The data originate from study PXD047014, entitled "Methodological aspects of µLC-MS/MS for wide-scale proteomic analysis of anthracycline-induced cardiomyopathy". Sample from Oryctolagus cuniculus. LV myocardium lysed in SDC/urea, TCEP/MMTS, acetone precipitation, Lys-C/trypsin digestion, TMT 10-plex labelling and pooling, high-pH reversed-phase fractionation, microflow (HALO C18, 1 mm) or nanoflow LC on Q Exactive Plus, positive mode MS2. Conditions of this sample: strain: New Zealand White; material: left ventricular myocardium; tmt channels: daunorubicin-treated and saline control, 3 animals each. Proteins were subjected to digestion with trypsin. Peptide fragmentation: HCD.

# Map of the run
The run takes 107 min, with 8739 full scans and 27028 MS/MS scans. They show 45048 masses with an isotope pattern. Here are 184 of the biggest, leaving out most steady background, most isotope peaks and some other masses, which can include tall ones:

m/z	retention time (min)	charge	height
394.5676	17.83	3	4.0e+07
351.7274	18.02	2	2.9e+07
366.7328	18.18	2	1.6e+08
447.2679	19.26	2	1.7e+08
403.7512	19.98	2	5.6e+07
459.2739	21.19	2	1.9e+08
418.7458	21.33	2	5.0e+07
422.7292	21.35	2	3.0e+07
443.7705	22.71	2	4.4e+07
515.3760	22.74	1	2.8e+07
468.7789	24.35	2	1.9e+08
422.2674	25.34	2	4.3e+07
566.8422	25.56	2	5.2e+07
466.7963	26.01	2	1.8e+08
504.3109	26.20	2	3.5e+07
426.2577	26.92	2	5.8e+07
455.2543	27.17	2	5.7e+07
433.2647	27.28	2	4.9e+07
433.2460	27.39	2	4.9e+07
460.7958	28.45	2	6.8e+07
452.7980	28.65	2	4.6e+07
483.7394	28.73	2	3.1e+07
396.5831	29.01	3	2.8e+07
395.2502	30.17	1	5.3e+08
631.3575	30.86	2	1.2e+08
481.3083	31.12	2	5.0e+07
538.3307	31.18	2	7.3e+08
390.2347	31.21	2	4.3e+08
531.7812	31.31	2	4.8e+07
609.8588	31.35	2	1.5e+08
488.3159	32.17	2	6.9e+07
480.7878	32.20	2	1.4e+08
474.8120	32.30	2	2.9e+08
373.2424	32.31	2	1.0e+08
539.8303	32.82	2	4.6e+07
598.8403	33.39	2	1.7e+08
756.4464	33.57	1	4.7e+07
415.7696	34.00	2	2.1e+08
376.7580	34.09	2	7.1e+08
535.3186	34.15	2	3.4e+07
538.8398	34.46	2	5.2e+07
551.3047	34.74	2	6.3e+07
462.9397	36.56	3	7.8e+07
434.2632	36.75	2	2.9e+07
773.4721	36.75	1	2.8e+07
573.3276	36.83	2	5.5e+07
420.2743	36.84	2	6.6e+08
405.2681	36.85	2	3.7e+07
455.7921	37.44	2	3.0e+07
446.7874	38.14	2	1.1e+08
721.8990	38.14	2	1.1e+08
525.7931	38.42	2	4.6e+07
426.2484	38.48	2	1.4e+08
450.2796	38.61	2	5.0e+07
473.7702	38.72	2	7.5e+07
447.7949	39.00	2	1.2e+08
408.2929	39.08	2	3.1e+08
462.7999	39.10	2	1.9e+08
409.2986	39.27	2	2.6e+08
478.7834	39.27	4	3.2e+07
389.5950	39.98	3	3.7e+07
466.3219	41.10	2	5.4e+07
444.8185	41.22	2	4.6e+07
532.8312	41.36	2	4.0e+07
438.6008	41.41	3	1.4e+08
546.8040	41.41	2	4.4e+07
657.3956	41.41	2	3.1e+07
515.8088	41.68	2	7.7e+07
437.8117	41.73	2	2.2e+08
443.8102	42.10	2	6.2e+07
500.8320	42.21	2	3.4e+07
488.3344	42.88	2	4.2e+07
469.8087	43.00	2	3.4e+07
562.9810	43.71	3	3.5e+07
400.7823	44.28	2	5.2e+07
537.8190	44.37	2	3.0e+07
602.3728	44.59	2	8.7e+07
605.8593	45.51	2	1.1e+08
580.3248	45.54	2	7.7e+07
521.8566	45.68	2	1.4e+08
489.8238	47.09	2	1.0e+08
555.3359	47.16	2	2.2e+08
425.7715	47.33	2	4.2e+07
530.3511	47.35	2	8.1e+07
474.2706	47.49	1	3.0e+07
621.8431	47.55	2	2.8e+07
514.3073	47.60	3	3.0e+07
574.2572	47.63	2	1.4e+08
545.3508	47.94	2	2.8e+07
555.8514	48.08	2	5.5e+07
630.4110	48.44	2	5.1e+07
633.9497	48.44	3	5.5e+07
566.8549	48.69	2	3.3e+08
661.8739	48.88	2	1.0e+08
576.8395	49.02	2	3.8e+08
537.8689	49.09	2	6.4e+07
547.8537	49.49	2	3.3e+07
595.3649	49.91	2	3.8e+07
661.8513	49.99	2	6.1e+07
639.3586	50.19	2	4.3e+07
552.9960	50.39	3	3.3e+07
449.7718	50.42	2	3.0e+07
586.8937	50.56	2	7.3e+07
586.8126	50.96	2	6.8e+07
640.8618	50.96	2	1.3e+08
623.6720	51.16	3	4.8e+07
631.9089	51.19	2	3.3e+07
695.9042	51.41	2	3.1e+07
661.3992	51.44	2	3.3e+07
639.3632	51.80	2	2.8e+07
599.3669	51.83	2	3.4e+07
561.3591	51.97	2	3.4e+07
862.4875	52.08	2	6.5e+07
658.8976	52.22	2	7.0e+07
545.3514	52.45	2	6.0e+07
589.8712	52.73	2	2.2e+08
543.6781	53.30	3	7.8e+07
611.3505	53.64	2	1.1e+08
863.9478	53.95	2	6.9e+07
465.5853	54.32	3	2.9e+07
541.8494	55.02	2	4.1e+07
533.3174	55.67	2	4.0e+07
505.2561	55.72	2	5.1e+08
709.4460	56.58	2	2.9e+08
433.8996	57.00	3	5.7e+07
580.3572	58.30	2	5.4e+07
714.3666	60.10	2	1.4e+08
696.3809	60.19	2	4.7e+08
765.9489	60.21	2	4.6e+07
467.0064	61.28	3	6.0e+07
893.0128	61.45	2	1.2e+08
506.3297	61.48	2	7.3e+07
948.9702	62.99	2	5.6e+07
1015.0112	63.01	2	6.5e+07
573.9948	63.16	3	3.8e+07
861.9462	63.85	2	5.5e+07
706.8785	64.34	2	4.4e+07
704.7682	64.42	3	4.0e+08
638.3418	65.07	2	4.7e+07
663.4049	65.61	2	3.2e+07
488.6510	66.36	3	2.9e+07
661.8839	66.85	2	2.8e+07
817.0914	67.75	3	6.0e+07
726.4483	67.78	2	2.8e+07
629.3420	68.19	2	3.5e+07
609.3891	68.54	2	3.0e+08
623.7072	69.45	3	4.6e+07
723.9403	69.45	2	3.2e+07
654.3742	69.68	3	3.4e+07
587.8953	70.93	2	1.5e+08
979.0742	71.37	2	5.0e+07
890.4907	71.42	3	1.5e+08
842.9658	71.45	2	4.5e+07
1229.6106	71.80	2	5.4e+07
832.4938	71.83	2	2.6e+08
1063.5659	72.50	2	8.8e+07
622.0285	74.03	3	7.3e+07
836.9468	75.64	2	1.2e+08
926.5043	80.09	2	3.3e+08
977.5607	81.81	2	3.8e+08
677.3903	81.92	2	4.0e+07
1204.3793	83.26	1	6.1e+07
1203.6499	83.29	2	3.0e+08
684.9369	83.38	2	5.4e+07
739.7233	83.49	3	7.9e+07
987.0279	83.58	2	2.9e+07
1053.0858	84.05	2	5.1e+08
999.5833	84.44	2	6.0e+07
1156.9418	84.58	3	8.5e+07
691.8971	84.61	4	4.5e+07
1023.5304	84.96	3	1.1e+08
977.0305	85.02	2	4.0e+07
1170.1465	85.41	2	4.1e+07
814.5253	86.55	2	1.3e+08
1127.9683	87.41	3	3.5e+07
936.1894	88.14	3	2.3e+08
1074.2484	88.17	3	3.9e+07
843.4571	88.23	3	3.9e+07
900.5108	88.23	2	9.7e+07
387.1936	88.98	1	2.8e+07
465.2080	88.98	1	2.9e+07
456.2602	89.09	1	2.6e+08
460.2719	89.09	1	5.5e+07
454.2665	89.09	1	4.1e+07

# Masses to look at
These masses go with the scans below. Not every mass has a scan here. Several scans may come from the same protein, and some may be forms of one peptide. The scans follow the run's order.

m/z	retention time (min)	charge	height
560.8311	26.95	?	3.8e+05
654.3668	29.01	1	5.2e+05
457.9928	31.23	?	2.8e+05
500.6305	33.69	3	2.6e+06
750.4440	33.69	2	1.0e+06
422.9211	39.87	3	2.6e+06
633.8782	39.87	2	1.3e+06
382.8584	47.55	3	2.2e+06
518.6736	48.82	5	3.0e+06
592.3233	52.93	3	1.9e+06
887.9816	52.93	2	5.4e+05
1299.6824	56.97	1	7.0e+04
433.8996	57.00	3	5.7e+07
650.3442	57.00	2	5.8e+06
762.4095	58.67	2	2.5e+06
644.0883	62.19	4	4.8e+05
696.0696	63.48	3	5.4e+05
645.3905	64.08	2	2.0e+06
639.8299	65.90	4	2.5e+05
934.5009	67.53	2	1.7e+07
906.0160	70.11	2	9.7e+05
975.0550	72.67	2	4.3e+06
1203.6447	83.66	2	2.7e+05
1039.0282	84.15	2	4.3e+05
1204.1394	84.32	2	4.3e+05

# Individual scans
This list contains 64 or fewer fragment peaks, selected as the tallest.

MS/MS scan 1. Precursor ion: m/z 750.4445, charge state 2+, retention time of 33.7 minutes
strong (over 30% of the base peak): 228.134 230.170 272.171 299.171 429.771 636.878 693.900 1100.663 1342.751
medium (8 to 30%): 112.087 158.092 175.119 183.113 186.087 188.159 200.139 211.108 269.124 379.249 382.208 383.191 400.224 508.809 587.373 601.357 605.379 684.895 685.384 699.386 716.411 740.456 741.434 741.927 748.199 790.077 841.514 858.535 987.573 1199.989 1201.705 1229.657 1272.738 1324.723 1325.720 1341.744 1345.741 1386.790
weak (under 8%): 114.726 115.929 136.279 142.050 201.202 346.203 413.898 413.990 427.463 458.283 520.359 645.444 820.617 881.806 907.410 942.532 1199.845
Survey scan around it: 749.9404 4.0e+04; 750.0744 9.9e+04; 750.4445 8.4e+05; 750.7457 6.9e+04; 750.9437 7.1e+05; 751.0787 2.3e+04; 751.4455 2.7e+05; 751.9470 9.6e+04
Call: INATLETK[TMT6plex]QPR
Estimated probability: 99%
Ion assignments:
- 175.119: y1
- 272.171: y2
- 858.535: y5
- 429.771: y5++
- 987.573: y6
- 1201.705: y8
- 601.357: y8++
- 1272.738: y9
- 636.878: y9++
- 1386.790: y10
- 693.900: y10++
- 228.134: b2
- 299.171: b3
- 400.224: b4
- 1100.663: b8
- 158.092: y1-NH3
- 740.456: y4-NH3
- 841.514: y5-NH3
- 684.895: y10-H2O++
- 685.384: y10-NH3++
- 211.108: b2-NH3
- 382.208: b4-H2O
- 383.191: b4-NH3
- 200.139: a2
- 741.434: precursor-H2O++
- 741.927: precursor-NH3++
- 186.087: int(NA)
- 587.373: int(TK[TMT6plex]Q)
- 716.411: int(ETK[TMT6plex]Q)
- 112.087: imm(R-NH3)
- 230.170: intact tag

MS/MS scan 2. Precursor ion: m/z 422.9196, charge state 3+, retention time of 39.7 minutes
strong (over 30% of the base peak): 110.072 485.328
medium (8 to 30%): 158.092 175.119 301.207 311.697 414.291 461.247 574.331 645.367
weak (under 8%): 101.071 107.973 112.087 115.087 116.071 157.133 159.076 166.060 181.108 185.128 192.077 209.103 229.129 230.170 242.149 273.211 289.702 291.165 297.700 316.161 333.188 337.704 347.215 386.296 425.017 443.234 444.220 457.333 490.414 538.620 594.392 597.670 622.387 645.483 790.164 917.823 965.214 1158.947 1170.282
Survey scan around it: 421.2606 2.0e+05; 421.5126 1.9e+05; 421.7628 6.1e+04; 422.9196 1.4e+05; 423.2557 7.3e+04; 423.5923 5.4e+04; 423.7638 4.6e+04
Call: [TMT6plex]-ALAHALQSAR
Estimated probability: 99%
Ion assignments:
- 175.119: y1
- 333.188: y3
- 461.247: y4
- 574.331: y5
- 645.367: y6
- 301.207: b1
- 414.291: b2
- 485.328: b3
- 622.387: b4
- 311.697: b4++
- 347.215: b5++
- 158.092: y1-NH3
- 229.129: y2-NH3
- 316.161: y3-NH3
- 443.234: y4-H2O
- 444.220: y4-NH3
- 273.211: a1
- 386.296: a2
- 457.333: a3
- 594.392: a4
- 157.133: int(LA-CO)
- 159.076: int(SA)
- 181.108: int(AH-CO)
- 185.128: int(LA)
- 209.103: int(AH)
- 242.149: int(LQ)
- 101.071: imm(Q)
- 110.072: imm(H)
- 112.087: imm(R-NH3)
- 230.170: intact tag

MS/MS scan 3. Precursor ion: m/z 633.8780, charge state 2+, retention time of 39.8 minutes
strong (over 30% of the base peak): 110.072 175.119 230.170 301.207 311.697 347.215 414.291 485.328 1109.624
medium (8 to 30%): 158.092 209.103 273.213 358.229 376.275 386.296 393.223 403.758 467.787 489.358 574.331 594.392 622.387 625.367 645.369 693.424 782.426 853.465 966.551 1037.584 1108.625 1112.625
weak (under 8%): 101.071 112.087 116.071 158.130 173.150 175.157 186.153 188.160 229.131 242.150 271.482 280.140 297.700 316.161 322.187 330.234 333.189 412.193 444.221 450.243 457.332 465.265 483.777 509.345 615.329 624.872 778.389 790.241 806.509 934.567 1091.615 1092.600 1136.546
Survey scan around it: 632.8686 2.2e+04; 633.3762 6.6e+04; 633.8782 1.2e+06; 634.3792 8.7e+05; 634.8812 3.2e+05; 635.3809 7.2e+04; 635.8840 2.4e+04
The same neutral mass as scan 2, in a different charge state and at about the same time. The peaks in common include that scan's b2, b3, b4, b5++, y1, y3, y5 and y6.
Call: [TMT6plex]-ALAHALQSAR
Estimated probability: 99%
Ion assignments:
- 175.119: y1
- 333.189: y3
- 574.331: y5
- 645.369: y6
- 782.426: y7
- 853.465: y8
- 966.551: y9
- 483.777: y9++
- 301.207: b1
- 414.291: b2
- 485.328: b3
- 622.387: b4
- 693.424: b5
- 347.215: b5++
- 806.509: b6
- 403.758: b6++
- 934.567: b7
- 467.787: b7++
- 158.092: y1-NH3
- 229.131: y2-NH3
- 316.161: y3-NH3
- 444.221: y4-NH3
- 273.213: a1
- 386.296: a2
- 457.332: a3
- 594.392: a4
- 624.872: precursor-H2O++
- 625.367: precursor-NH3++
- 209.103: int(AH)
- 242.150: int(LQ)
- 280.140: int(AHA)
- 322.187: int(LAH)
- 393.223: int(LAHA)
- 450.243: int(HALQ)
- 101.071: imm(Q)
- 110.072: imm(H)
- 112.087: imm(R-NH3)
- 230.170: intact tag

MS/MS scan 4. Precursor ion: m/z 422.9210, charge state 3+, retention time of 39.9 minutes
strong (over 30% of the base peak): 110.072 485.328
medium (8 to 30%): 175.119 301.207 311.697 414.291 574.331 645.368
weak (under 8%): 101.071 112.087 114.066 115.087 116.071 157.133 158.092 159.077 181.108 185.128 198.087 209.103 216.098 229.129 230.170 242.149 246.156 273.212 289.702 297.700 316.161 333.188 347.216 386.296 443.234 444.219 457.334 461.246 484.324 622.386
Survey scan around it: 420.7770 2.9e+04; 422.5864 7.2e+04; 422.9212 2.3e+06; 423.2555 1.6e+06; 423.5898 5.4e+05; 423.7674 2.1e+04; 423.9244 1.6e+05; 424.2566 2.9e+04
Same neutral mass as scan 3, at another charge and at about the same time. The peaks in common include scan 3's b2, b3, b4, b5++, y1, y3, y5 and y6.
Call: [TMT6plex]-ALAHALQSAR
Estimated probability: 99%
Ion assignments:
- 175.119: y1
- 246.156: y2
- 333.188: y3
- 461.246: y4
- 574.331: y5
- 645.368: y6
- 301.207: b1
- 414.291: b2
- 485.328: b3
- 622.386: b4
- 311.697: b4++
- 347.216: b5++
- 158.092: y1-NH3
- 229.129: y2-NH3
- 316.161: y3-NH3
- 443.234: y4-H2O
- 444.219: y4-NH3
- 273.212: a1
- 386.296: a2
- 457.334: a3
- 157.133: int(LA-CO)
- 159.077: int(SA)
- 181.108: int(AH-CO)
- 185.128: int(LA)
- 198.087: int(QS-H2O)
- 209.103: int(AH)
- 216.098: int(QS)
- 242.149: int(LQ)
- 101.071: imm(Q)
- 110.072: imm(H)
- 112.087: imm(R-NH3)
- 230.170: intact tag

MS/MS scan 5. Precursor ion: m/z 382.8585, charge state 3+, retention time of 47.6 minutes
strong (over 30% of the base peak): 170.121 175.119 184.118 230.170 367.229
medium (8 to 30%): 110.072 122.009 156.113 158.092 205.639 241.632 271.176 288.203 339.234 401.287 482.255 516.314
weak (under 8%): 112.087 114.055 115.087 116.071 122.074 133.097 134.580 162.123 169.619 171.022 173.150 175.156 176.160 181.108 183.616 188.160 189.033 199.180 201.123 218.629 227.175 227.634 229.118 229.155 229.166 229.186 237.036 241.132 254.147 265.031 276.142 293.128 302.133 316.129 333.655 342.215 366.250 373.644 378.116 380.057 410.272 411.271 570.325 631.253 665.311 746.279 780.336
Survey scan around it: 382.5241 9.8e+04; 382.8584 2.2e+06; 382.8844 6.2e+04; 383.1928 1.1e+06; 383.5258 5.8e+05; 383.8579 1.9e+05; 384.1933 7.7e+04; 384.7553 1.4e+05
Call: [TMT6plex]-HDC[Methylthio]DLLR
Estimated probability: 99%
Ion assignments:
- 175.119: y1
- 288.203: y2
- 401.287: y3
- 516.314: y4
- 665.311: y5
- 780.336: y6
- 367.229: b1
- 184.118: b1++
- 482.255: b2
- 241.632: b2++
- 631.253: b3
- 316.129: b3++
- 746.279: b4
- 373.644: b4++
- 158.092: y1-NH3
- 271.176: y2-NH3
- 339.234: a1
- 199.180: int(LL-CO)
- 201.123: int(DL-CO)
- 227.175: int(LL)
- 229.118: int(DL)
- 237.036: int(DC[Methylthio]-CO)
- 265.031: int(DC[Methylthio])
- 378.116: int(C[Methylthio]DL)
- 380.057: int(DC[Methylthio]D)
- 110.072: imm(H)
- 112.087: imm(R-NH3)
- 230.170: intact tag

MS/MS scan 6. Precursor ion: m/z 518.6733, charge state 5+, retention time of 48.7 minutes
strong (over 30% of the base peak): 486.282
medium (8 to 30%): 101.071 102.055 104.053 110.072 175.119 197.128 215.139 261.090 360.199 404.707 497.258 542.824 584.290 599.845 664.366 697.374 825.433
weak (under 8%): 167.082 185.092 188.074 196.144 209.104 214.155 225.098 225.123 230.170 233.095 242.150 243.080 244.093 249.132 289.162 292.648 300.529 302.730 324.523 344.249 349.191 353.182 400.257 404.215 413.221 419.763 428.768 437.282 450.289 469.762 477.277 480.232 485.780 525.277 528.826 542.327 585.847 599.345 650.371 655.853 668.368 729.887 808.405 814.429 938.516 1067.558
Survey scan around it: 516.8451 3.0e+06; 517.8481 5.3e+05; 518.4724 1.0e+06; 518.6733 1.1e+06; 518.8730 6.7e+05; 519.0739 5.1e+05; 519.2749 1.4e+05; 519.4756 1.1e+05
Call: [TMT6plex]-K[TMT6plex]MEGDLNEM[Oxidation]EIQLSHANR
Estimated probability: 50%
Lower-ranked matches: [TMT6plex]-K[TMT6plex]M[Oxidation]EGDLNEMEIQLSHANR (prob. 40%)
The site of the modification is ambiguous.
Ion assignments under the best match:
- 175.119: y1
- 289.162: y2
- 360.199: y3
- 497.258: y4
- 249.132: y4++
- 584.290: y5
- 292.648: y5++
- 697.374: y6
- 349.191: y6++
- 825.433: y7
- 413.221: y7++
- 938.516: y8
- 469.762: y8++
- 1067.558: y9
- 480.232: y4-NH3
- 808.405: y7-NH3
- 404.215: y7-H2O++
- 404.707: y7-NH3++
- 525.277: y9-H2O++
- 101.071: imm(Q)
- 102.055: imm(E)
- 104.053: imm(M)
- 110.072: imm(H)
- 230.170: intact tag

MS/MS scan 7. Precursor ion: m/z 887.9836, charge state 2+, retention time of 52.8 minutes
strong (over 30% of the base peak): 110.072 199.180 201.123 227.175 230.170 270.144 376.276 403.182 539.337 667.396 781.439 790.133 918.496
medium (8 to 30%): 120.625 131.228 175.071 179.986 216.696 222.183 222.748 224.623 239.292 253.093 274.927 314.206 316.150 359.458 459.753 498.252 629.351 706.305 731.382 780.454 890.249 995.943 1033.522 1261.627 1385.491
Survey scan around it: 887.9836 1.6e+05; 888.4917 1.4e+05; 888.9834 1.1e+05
Call: LLSSLDIDHNQYK[TMT6plex]
Estimated probability: 99%
Ion assignments:
- 376.276: y1
- 539.337: y2
- 667.396: y3
- 781.439: y4
- 918.496: y5
- 1033.522: y6
- 1261.627: y8
- 731.382: y10++
- 227.175: b2
- 314.206: b3
- 629.351: b6
- 199.180: a2
- 175.071: int(SS)
- 201.123: int(LS)
- 253.093: int(DH)
- 316.150: int(SLD)
- 403.182: int(SSLD)
- 110.072: imm(H)
- 230.170: intact tag

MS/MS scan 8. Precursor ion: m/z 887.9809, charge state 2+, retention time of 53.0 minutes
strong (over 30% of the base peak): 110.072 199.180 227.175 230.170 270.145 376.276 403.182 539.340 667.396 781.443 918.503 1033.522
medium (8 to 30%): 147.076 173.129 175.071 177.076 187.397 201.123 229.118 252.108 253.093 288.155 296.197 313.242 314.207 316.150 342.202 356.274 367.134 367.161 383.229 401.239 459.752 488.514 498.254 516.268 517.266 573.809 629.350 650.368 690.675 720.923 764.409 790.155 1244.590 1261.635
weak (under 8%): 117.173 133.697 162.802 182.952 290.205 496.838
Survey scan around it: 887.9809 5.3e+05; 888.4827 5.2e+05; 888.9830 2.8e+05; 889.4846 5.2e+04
The same precursor as scan 7 and at about the same time. Shared peaks include scan 7's b6, y1, y2, y3, y4, y5, y6 and y8.
Call: LLSSLDIDHNQYK[TMT6plex]
Estimated probability: 99%
Ion assignments:
- 376.276: y1
- 539.340: y2
- 667.396: y3
- 781.443: y4
- 918.503: y5
- 1033.522: y6
- 517.266: y6++
- 573.809: y7++
- 1261.635: y8
- 227.175: b2
- 314.207: b3
- 401.239: b4
- 629.350: b6
- 650.368: y3-NH3
- 764.409: y4-NH3
- 296.197: b3-H2O
- 383.229: b4-H2O
- 199.180: a2
- 147.076: int(SS-CO)
- 173.129: int(LS-CO)
- 175.071: int(SS)
- 201.123: int(LS)
- 229.118: int(LD)
- 252.108: int(HN)
- 253.093: int(DH)
- 270.145: int(LSS-H2O)
- 288.155: int(LSS)
- 316.150: int(SLD)
- 342.202: int(LDI)
- 367.134: int(DHN)
- 403.182: int(SSLD)
- 110.072: imm(H)
- 230.170: intact tag

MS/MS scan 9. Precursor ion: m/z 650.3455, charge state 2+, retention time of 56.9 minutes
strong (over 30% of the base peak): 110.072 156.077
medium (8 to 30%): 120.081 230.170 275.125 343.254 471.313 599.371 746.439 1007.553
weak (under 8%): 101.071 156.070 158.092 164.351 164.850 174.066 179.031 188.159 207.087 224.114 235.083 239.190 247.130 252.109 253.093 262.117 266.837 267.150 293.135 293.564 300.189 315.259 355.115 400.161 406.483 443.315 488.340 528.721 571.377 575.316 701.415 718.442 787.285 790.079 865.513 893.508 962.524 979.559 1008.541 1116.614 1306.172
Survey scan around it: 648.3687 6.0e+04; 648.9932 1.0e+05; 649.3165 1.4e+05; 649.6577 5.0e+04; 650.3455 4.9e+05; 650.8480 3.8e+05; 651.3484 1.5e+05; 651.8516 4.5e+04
Call: [TMT6plex]-LQQFFNHH
Estimated probability: 99%
Ion assignments:
- 156.077: y1
- 293.135: y2
- 343.254: b1
- 471.313: b2
- 599.371: b3
- 746.439: b4
- 893.508: b5
- 1007.553: b6
- 275.125: y2-H2O
- 315.259: a1
- 443.315: a2
- 571.377: a3
- 718.442: a4
- 865.513: a5
- 979.559: a6
- 224.114: int(NH-CO)
- 252.109: int(NH)
- 262.117: int(FN)
- 101.071: imm(Q)
- 110.072: imm(H)
- 120.081: imm(F)
- 230.170: intact tag

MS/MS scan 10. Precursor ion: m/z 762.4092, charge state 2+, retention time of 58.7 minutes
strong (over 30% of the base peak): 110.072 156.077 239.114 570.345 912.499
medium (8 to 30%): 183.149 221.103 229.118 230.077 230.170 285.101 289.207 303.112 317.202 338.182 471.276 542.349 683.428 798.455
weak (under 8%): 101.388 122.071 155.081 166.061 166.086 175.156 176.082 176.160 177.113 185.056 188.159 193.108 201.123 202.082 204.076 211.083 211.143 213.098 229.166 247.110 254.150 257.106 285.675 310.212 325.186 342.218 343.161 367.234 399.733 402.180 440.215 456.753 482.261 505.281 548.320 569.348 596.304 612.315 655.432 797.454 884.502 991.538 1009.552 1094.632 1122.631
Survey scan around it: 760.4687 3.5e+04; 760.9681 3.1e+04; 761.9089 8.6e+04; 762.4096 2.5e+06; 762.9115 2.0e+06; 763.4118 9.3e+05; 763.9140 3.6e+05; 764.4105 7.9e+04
Call: [TMT6plex]-SPGVIDNPLVM[Oxidation]H
Estimated probability: 99%
Ion assignments:
- 156.077: y1
- 303.112: y2
- 402.180: y3
- 612.315: y5
- 317.202: b1
- 471.276: b3
- 570.345: b4
- 683.428: b5
- 798.455: b6
- 912.499: b7
- 1009.552: b8
- 1122.631: b9
- 239.114: y2-CH4SO
- 285.101: y2-H2O
- 338.182: y3-CH4SO
- 548.320: y5-CH4SO
- 991.538: b8-H2O
- 289.207: a1
- 542.349: a4
- 655.432: a5
- 884.502: a7
- 155.081: int(PG)
- 183.149: int(PL-CO)
- 201.123: int(ID-CO)
- 202.082: int(DN-CO)
- 211.143: int(PL)
- 229.118: int(ID)
- 230.077: int(DN)
- 247.110: int(VM[Oxidation])
- 254.150: int(PGV)
- 310.212: int(PLV)
- 325.186: int(NPL)
- 343.161: int(IDN)
- 367.234: int(PGVI)
- 440.215: int(IDNP)
- 482.261: int(PGVID)
- 596.304: int(PGVIDN)
- 110.072: imm(H)
- 230.170: intact tag

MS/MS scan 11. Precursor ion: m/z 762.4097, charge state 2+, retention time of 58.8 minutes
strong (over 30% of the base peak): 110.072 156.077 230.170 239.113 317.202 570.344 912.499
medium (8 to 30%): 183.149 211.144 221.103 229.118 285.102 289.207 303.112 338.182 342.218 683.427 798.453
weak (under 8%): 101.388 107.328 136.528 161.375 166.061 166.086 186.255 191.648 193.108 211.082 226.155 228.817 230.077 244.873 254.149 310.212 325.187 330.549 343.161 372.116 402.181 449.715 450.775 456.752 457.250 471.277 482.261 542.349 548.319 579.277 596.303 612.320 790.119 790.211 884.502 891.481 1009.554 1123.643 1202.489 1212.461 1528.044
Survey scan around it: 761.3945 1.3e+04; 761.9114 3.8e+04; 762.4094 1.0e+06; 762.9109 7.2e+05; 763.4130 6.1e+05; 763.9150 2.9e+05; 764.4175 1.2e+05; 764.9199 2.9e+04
The same precursor as scan 10 and at about the same time. The peaks in common include scan 10's b5, b6, b7, b8, y1, y2, y3 and y5.
Call: [TMT6plex]-SPGVIDNPLVM[Oxidation]H
Estimated probability: 99%
Ion assignments:
- 156.077: y1
- 303.112: y2
- 402.181: y3
- 612.320: y5
- 317.202: b1
- 471.277: b3
- 570.344: b4
- 683.427: b5
- 798.453: b6
- 912.499: b7
- 1009.554: b8
- 239.113: y2-CH4SO
- 285.102: y2-H2O
- 338.182: y3-CH4SO
- 548.319: y5-CH4SO
- 289.207: a1
- 542.349: a4
- 884.502: a7
- 183.149: int(PL-CO)
- 211.144: int(PL)
- 229.118: int(ID)
- 230.077: int(DN)
- 254.149: int(PGV)
- 310.212: int(PLV)
- 325.187: int(NPL)
- 343.161: int(IDN)
- 457.250: int(PLVM[Oxidation])
- 482.261: int(PGVID)
- 596.303: int(PGVIDN)
- 110.072: imm(H)
- 230.170: intact tag

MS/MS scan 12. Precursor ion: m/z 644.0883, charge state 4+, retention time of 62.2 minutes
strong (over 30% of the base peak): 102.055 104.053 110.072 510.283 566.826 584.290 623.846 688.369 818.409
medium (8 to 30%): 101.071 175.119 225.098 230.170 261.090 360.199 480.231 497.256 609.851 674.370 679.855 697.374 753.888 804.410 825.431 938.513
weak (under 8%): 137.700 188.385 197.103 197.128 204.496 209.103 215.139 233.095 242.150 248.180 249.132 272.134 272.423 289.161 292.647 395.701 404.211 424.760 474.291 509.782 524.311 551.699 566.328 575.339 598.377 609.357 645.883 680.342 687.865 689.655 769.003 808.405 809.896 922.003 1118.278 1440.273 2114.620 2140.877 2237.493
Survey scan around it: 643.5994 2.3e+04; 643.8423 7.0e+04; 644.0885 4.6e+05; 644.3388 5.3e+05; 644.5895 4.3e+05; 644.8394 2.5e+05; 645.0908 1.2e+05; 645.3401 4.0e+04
Call: [TMT6plex]-K[TMT6plex]MEGDLNEMEIQLSHANR
Estimated probability: 99%
Ion assignments:
- 175.119: y1
- 289.161: y2
- 360.199: y3
- 497.256: y4
- 249.132: y4++
- 584.290: y5
- 292.647: y5++
- 697.374: y6
- 825.431: y7
- 938.513: y8
- 510.283: b5++
- 566.826: b6++
- 623.846: b7++
- 688.369: b8++
- 753.888: b9++
- 818.409: b10++
- 272.134: y2-NH3
- 480.231: y4-NH3
- 680.342: y6-NH3
- 808.405: y7-NH3
- 404.211: y7-H2O++
- 679.855: b8-NH3++
- 809.896: b10-NH3++
- 197.103: int(SH-CO)
- 209.103: int(HA)
- 225.098: int(SH)
- 233.095: int(ME-CO)
- 242.150: int(IQ)
- 261.090: int(ME)
- 101.071: imm(Q)
- 102.055: imm(E)
- 104.053: imm(M)
- 110.072: imm(H)
- 230.170: intact tag

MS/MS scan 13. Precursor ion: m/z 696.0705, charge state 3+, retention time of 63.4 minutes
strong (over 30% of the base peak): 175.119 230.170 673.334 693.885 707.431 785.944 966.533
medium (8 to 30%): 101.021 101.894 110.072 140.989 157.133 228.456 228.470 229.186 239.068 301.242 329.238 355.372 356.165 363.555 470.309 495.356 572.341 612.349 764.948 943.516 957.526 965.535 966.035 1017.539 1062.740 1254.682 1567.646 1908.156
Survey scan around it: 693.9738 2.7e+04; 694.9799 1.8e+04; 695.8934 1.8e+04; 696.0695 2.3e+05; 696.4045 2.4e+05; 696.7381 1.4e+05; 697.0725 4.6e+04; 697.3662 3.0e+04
Call: [TMT6plex]-VNDDLK[TMT6plex]ENIAIVER
Estimated probability: 99%
Ion assignments:
- 175.119: y1
- 943.516: y8
- 707.431: y10++
- 764.948: y11++
- 329.238: b1
- 673.334: b4
- 572.341: b6++
- 693.885: b8++
- 785.944: b10++
- 301.242: a1
- 230.170: intact tag

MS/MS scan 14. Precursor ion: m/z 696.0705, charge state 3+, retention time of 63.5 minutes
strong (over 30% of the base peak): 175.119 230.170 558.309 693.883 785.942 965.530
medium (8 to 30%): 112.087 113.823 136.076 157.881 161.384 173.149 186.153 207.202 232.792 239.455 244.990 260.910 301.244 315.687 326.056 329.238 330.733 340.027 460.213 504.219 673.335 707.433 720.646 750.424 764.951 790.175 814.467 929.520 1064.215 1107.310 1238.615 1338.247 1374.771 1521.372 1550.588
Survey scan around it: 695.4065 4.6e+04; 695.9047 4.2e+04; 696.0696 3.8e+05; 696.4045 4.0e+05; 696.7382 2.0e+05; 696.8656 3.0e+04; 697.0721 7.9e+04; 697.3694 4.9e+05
The same precursor as scan 13 and at about the same time. The peaks in common include that scan's b1, b4, b8++, b10++, y1, y10++ and y11++.
Call: [TMT6plex]-VNDDLK[TMT6plex]ENIAIVER
Estimated probability: 99%
Ion assignments:
- 175.119: y1
- 814.467: y7
- 707.433: y10++
- 764.951: y11++
- 329.238: b1
- 558.309: b3
- 673.335: b4
- 693.883: b8++
- 750.424: b9++
- 785.942: b10++
- 301.244: a1
- 112.087: imm(R-NH3)
- 230.170: intact tag

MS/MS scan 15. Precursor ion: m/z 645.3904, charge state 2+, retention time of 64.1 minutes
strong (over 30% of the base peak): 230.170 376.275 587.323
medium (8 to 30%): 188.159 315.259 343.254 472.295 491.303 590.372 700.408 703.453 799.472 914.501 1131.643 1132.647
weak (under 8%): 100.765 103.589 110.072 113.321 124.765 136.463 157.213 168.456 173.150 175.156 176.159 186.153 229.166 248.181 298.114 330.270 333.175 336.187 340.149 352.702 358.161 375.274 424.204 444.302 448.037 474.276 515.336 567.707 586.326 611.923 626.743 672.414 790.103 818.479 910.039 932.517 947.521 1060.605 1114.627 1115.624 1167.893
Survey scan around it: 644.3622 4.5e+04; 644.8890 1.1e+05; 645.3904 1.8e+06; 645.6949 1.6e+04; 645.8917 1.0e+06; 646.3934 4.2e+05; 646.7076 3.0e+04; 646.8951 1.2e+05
Call: [TMT6plex]-LQ[Deamidated]DLVDK[TMT6plex]
Estimated probability: 99%
Ion assignments:
- 376.275: y1
- 491.303: y2
- 590.372: y3
- 703.453: y4
- 818.479: y5
- 947.521: y6
- 343.254: b1
- 472.295: b2
- 587.323: b3
- 700.408: b4
- 799.472: b5
- 914.501: b6
- 474.276: y2-NH3
- 315.259: a1
- 444.302: a2
- 672.414: a4
- 358.161: int(Q[Deamidated]DL)
- 230.170: intact tag

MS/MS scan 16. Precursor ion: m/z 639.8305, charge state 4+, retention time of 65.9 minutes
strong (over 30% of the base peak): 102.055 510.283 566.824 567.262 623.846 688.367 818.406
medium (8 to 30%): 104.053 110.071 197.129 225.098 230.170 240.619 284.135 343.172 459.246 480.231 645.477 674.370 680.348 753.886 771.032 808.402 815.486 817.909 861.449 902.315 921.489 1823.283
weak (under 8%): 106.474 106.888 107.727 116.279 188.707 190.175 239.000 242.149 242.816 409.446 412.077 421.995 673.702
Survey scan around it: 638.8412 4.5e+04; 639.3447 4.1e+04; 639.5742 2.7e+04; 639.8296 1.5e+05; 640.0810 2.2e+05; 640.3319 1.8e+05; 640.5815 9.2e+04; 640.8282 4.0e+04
Against scan 12, the neutral mass is about 17.03 Da lighter. Recurring here: that scan's b5++, b6++, b7++, b8++, b9++ and b10++. Shifted by that mass, divided by the ion's charge: that scan's y3 to 343.172, y4 to 480.231, y4++ to 240.619, y5 to 567.262, y5++ to 284.135.
Call: [TMT6plex]-K[TMT6plex]MEGDLNEMEIQLSHAN[Ammonia-loss]R
Estimated probability: 70%
Ion assignments:
- 343.172: y3
- 480.231: y4
- 240.619: y4++
- 567.262: y5
- 284.135: y5++
- 680.348: y6
- 808.402: y7
- 921.489: y8
- 510.283: b5++
- 566.824: b6++
- 623.846: b7++
- 688.367: b8++
- 753.886: b9++
- 818.406: b10++
- 225.098: int(SH)
- 242.149: int(IQ)
- 102.055: imm(E)
- 104.053: imm(M)
- 110.071: imm(H)
- 230.170: intact tag

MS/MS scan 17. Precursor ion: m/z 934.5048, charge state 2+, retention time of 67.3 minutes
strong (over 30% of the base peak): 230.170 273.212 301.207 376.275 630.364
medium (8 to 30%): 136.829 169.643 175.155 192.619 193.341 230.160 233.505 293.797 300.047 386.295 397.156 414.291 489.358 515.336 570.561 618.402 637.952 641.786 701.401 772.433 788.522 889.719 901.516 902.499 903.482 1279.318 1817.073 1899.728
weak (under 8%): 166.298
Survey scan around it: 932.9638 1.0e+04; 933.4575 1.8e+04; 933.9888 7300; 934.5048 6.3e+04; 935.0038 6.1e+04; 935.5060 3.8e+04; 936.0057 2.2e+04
Call: [TMT6plex]-AITDAAMM[Oxidation]AEELK[TMT6plex]
Estimated probability: 95%
Ion assignments:
- 376.275: y1
- 489.358: y2
- 618.402: y3
- 301.207: b1
- 414.291: b2
- 515.336: b3
- 630.364: b4
- 701.401: b5
- 772.433: b6
- 903.482: b7
- 901.516: y6-CH4SO
- 273.212: a1
- 386.295: a2
- 902.499: precursor-CH4SO++
- 230.170: intact tag

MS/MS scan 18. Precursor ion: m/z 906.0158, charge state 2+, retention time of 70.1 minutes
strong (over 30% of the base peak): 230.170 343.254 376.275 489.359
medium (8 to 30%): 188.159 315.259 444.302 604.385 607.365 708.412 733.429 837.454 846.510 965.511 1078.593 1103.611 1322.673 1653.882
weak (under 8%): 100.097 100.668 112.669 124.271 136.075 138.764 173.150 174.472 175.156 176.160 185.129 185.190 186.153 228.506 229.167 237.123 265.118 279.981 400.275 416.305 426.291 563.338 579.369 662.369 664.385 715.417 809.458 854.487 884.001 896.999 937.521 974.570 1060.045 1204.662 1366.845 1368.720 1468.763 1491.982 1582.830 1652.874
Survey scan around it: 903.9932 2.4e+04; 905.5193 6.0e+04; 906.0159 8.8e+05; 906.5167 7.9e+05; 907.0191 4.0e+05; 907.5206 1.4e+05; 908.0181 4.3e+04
Call: [TMT6plex]-LTYTQ[Deamidated]QLEDLK[TMT6plex]
Estimated probability: 99%
Ion assignments:
- 376.275: y1
- 489.359: y2
- 604.385: y3
- 733.429: y4
- 846.510: y5
- 974.570: y6
- 1103.611: y7
- 1204.662: y8
- 1468.763: y10
- 343.254: b1
- 444.302: b2
- 607.365: b3
- 708.412: b4
- 837.454: b5
- 965.511: b6
- 1078.593: b7
- 1322.673: b9
- 715.417: y4-H2O
- 426.291: b2-H2O
- 315.259: a1
- 416.305: a2
- 579.369: a3
- 809.458: a5
- 937.521: a6
- 896.999: precursor-H2O++
- 237.123: int(TY-CO)
- 265.118: int(TY)
- 136.075: imm(Y)
- 230.170: intact tag

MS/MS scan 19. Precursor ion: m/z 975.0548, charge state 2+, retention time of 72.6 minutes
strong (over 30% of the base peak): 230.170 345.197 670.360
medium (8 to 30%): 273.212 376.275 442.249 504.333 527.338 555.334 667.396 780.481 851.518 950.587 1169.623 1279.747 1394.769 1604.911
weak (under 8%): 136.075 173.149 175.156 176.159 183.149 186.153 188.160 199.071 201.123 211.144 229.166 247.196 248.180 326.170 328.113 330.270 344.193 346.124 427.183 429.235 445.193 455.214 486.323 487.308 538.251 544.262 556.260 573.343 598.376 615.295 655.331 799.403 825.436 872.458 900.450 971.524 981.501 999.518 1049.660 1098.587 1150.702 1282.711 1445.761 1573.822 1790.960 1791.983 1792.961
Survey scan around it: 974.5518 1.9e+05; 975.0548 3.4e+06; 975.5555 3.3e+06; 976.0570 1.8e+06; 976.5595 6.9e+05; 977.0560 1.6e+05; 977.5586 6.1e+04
Call: [TMT6plex]-DPLN[Deamidated]ETVVALYQK[TMT6plex]
Estimated probability: 99%
Ion assignments:
- 376.275: y1
- 504.333: y2
- 667.396: y3
- 780.481: y4
- 851.518: y5
- 950.587: y6
- 1049.660: y7
- 1150.702: y8
- 1279.747: y9
- 1394.769: y10
- 1604.911: y12
- 345.197: b1
- 442.249: b2
- 555.334: b3
- 670.360: b4
- 799.403: b5
- 900.450: b6
- 999.518: b7
- 1098.587: b8
- 1169.623: b9
- 1282.711: b10
- 1445.761: b11
- 1573.822: b12
- 486.323: y2-H2O
- 487.308: y2-NH3
- 981.501: b7-H2O
- 527.338: a3
- 872.458: a6
- 971.524: a7
- 183.149: int(PL-CO)
- 201.123: int(TV)
- 211.144: int(PL)
- 326.170: int(PLN[Deamidated])
- 328.113: int(N[Deamidated]ET-H2O)
- 346.124: int(N[Deamidated]ET)
- 429.235: int(ETVV)
- 445.193: int(N[Deamidated]ETV)
- 455.214: int(PLN[Deamidated]E)
- 556.260: int(PLN[Deamidated]ET)
- 655.331: int(PLN[Deamidated]ETV)
- 136.075: imm(Y)
- 230.170: intact tag

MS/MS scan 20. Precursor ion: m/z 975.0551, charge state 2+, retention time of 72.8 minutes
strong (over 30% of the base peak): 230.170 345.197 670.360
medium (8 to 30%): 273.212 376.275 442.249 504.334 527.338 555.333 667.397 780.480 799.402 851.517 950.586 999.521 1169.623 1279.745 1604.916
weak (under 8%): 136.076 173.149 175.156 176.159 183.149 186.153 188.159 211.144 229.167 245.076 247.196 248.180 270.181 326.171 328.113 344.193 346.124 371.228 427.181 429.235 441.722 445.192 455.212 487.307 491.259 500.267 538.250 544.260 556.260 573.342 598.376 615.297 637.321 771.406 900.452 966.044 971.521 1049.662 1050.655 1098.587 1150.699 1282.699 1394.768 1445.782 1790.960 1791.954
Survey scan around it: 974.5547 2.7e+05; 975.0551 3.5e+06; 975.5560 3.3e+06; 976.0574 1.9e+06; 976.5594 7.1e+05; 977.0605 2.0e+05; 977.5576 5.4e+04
The same precursor as scan 19 and at about the same time. The peaks in common include that scan's y4, y5, y6, y7, y8, y9, y10 and y12.
Call: [TMT6plex]-DPLN[Deamidated]ETVVALYQK[TMT6plex]
Estimated probability: 99%
Ion assignments:
- 376.275: y1
- 504.334: y2
- 667.397: y3
- 780.480: y4
- 851.517: y5
- 950.586: y6
- 1049.662: y7
- 1150.699: y8
- 1279.745: y9
- 1394.768: y10
- 1604.916: y12
- 345.197: b1
- 442.249: b2
- 555.333: b3
- 670.360: b4
- 799.402: b5
- 900.452: b6
- 999.521: b7
- 1098.587: b8
- 1169.623: b9
- 1282.699: b10
- 1445.782: b11
- 487.307: y2-NH3
- 527.338: a3
- 771.406: a5
- 971.521: a7
- 966.044: precursor-H2O++
- 183.149: int(PL-CO)
- 211.144: int(PL)
- 245.076: int(N[Deamidated]E)
- 270.181: int(VVA)
- 326.171: int(PLN[Deamidated])
- 328.113: int(N[Deamidated]ET-H2O)
- 346.124: int(N[Deamidated]ET)
- 371.228: int(TVVA)
- 429.235: int(ETVV)
- 445.192: int(N[Deamidated]ETV)
- 455.212: int(PLN[Deamidated]E)
- 556.260: int(PLN[Deamidated]ET)
- 136.076: imm(Y)
- 230.170: intact tag

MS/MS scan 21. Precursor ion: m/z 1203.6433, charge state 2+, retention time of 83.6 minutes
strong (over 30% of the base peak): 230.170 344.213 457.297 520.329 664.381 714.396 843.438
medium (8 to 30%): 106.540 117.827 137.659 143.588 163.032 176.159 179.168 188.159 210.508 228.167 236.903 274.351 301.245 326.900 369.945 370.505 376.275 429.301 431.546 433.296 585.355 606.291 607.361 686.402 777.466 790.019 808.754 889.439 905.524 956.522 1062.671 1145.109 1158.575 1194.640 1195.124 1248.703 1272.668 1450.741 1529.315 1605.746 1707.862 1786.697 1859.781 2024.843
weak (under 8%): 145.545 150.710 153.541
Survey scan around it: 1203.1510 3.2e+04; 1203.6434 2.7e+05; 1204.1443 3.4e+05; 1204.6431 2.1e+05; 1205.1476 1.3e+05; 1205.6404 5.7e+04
Call: [TMT6plex]-NLQEEISDLTEQLGSSGK[TMT6plex]
Estimated probability: 99%
Ion assignments:
- 376.275: y1
- 433.296: y2
- 520.329: y3
- 607.361: y4
- 664.381: y5
- 777.466: y6
- 905.524: y7
- 1248.703: y10
- 344.213: b1
- 457.297: b2
- 585.355: b3
- 714.396: b4
- 843.438: b5
- 956.522: b6
- 1158.575: b8
- 429.301: a2
- 686.402: a4
- 1194.640: precursor-H2O++
- 1195.124: precursor-NH3++
- 230.170: intact tag

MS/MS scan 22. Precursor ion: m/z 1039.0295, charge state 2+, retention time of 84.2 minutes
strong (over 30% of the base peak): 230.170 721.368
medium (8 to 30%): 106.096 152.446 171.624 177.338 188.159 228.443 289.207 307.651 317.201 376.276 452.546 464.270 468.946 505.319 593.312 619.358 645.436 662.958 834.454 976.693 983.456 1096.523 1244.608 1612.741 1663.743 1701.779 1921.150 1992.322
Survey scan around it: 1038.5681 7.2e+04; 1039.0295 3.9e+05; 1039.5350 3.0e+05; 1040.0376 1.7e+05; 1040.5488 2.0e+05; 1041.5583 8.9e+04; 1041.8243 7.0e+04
Call: [TMT6plex]-SFEQLC[Methylthio]INFTNEK[TMT6plex]
Estimated probability: 99%
Ion assignments:
- 376.276: y1
- 505.319: y2
- 619.358: y3
- 317.201: b1
- 464.270: b2
- 593.312: b3
- 721.368: b4
- 834.454: b5
- 983.456: b6
- 1096.523: b7
- 1701.779: b12
- 289.207: a1
- 230.170: intact tag

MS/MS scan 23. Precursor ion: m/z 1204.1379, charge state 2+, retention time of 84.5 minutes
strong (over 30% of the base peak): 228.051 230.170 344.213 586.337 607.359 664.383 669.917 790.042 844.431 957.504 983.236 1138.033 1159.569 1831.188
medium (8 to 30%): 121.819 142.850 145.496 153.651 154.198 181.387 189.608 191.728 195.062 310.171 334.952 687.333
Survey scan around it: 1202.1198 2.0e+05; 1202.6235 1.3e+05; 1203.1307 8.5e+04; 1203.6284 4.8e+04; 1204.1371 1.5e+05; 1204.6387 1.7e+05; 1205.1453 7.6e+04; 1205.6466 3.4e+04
Against scan 21, this peptide measures about 0.99 Da heavier. Recurring here: that scan's b1, y4 and y5. Shifted by that mass: scan 21's b3 to 586.337, b5 to 844.431, b6 to 957.504, b8 to 1159.569.
Call: [TMT6plex]-NLQ[Deamidated]EEISDLTEQLGSSGK[TMT6plex]
Estimated probability: 80%
Lower-ranked matches: [TMT6plex]-N[Deamidated]LQEEISDLTEQLGSSGK[TMT6plex] (prob. 10%)
The site of the modification is ambiguous.
Ion assignments under the best match:
- 607.359: y4
- 664.383: y5
- 344.213: b1
- 586.337: b3
- 844.431: b5
- 957.504: b6
- 1159.569: b8
- 230.170: intact tag

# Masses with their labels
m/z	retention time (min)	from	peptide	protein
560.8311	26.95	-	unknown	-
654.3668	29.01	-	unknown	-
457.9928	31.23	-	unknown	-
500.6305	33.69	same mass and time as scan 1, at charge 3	INATLETK[TMT6plex]QPR	MYH7
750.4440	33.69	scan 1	INATLETK[TMT6plex]QPR	MYH7
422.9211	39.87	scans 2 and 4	[TMT6plex]-ALAHALQSAR	MYH7
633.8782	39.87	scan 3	[TMT6plex]-ALAHALQSAR	MYH7
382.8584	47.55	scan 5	[TMT6plex]-HDC[Methylthio]DLLR	MYH7
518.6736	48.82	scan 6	[TMT6plex]-K[TMT6plex]MEGDLNEM[Oxidation]EIQLSHANR (site uncertain)	MYH7
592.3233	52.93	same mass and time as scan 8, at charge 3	LLSSLDIDHNQYK[TMT6plex]	MYH7
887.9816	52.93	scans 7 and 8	LLSSLDIDHNQYK[TMT6plex]	MYH7
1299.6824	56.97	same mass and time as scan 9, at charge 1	[TMT6plex]-LQQFFNHH	MYH7
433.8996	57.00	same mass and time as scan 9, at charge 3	[TMT6plex]-LQQFFNHH	MYH7
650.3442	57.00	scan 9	[TMT6plex]-LQQFFNHH	MYH7
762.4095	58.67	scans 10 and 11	[TMT6plex]-SPGVIDNPLVM[Oxidation]H	MYH7
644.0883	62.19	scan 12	[TMT6plex]-K[TMT6plex]MEGDLNEMEIQLSHANR	MYH7
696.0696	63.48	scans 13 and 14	[TMT6plex]-VNDDLK[TMT6plex]ENIAIVER	MYH7
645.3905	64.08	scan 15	[TMT6plex]-LQ[Deamidated]DLVDK[TMT6plex]	MYH7 (or a close relative)
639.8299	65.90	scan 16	[TMT6plex]-K[TMT6plex]MEGDLNEMEIQLSHAN[Ammonia-loss]R (uncertain)	MYH7, if the peptide is right
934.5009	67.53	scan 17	[TMT6plex]-AITDAAMM[Oxidation]AEELK[TMT6plex]	MYH7 (or a close relative)
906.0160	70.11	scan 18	[TMT6plex]-LTYTQ[Deamidated]QLEDLK[TMT6plex]	MYH7
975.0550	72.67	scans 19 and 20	[TMT6plex]-DPLN[Deamidated]ETVVALYQK[TMT6plex]	MYH7
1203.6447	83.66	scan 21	[TMT6plex]-NLQEEISDLTEQLGSSGK[TMT6plex]	MYH7
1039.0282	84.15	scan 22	[TMT6plex]-SFEQLC[Methylthio]INFTNEK[TMT6plex]	MYH7
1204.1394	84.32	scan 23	[TMT6plex]-NLQ[Deamidated]EEISDLTEQLGSSGK[TMT6plex] (site uncertain)	MYH7

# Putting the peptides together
- Scans 1, 2, 3, 4, 5, 6, 7, 8, 9, 10, 11, 12, 13, 14, 15, 17, 18, 19, 20, 21, 22 and 23: 14 peptides of Myosin-7 (MYH7, G1TW48). These scans cover residues 443-453, 472-492, 599-611, 680-691, 745-757, 1306-1316, 1328-1344, 1504-1521, 1617-1634, 1663-1676, 1758-1770 and 1864-1870 of its 1935 residues. 2 of the peptides could also come from a close relative. Scan 16 may belong here too.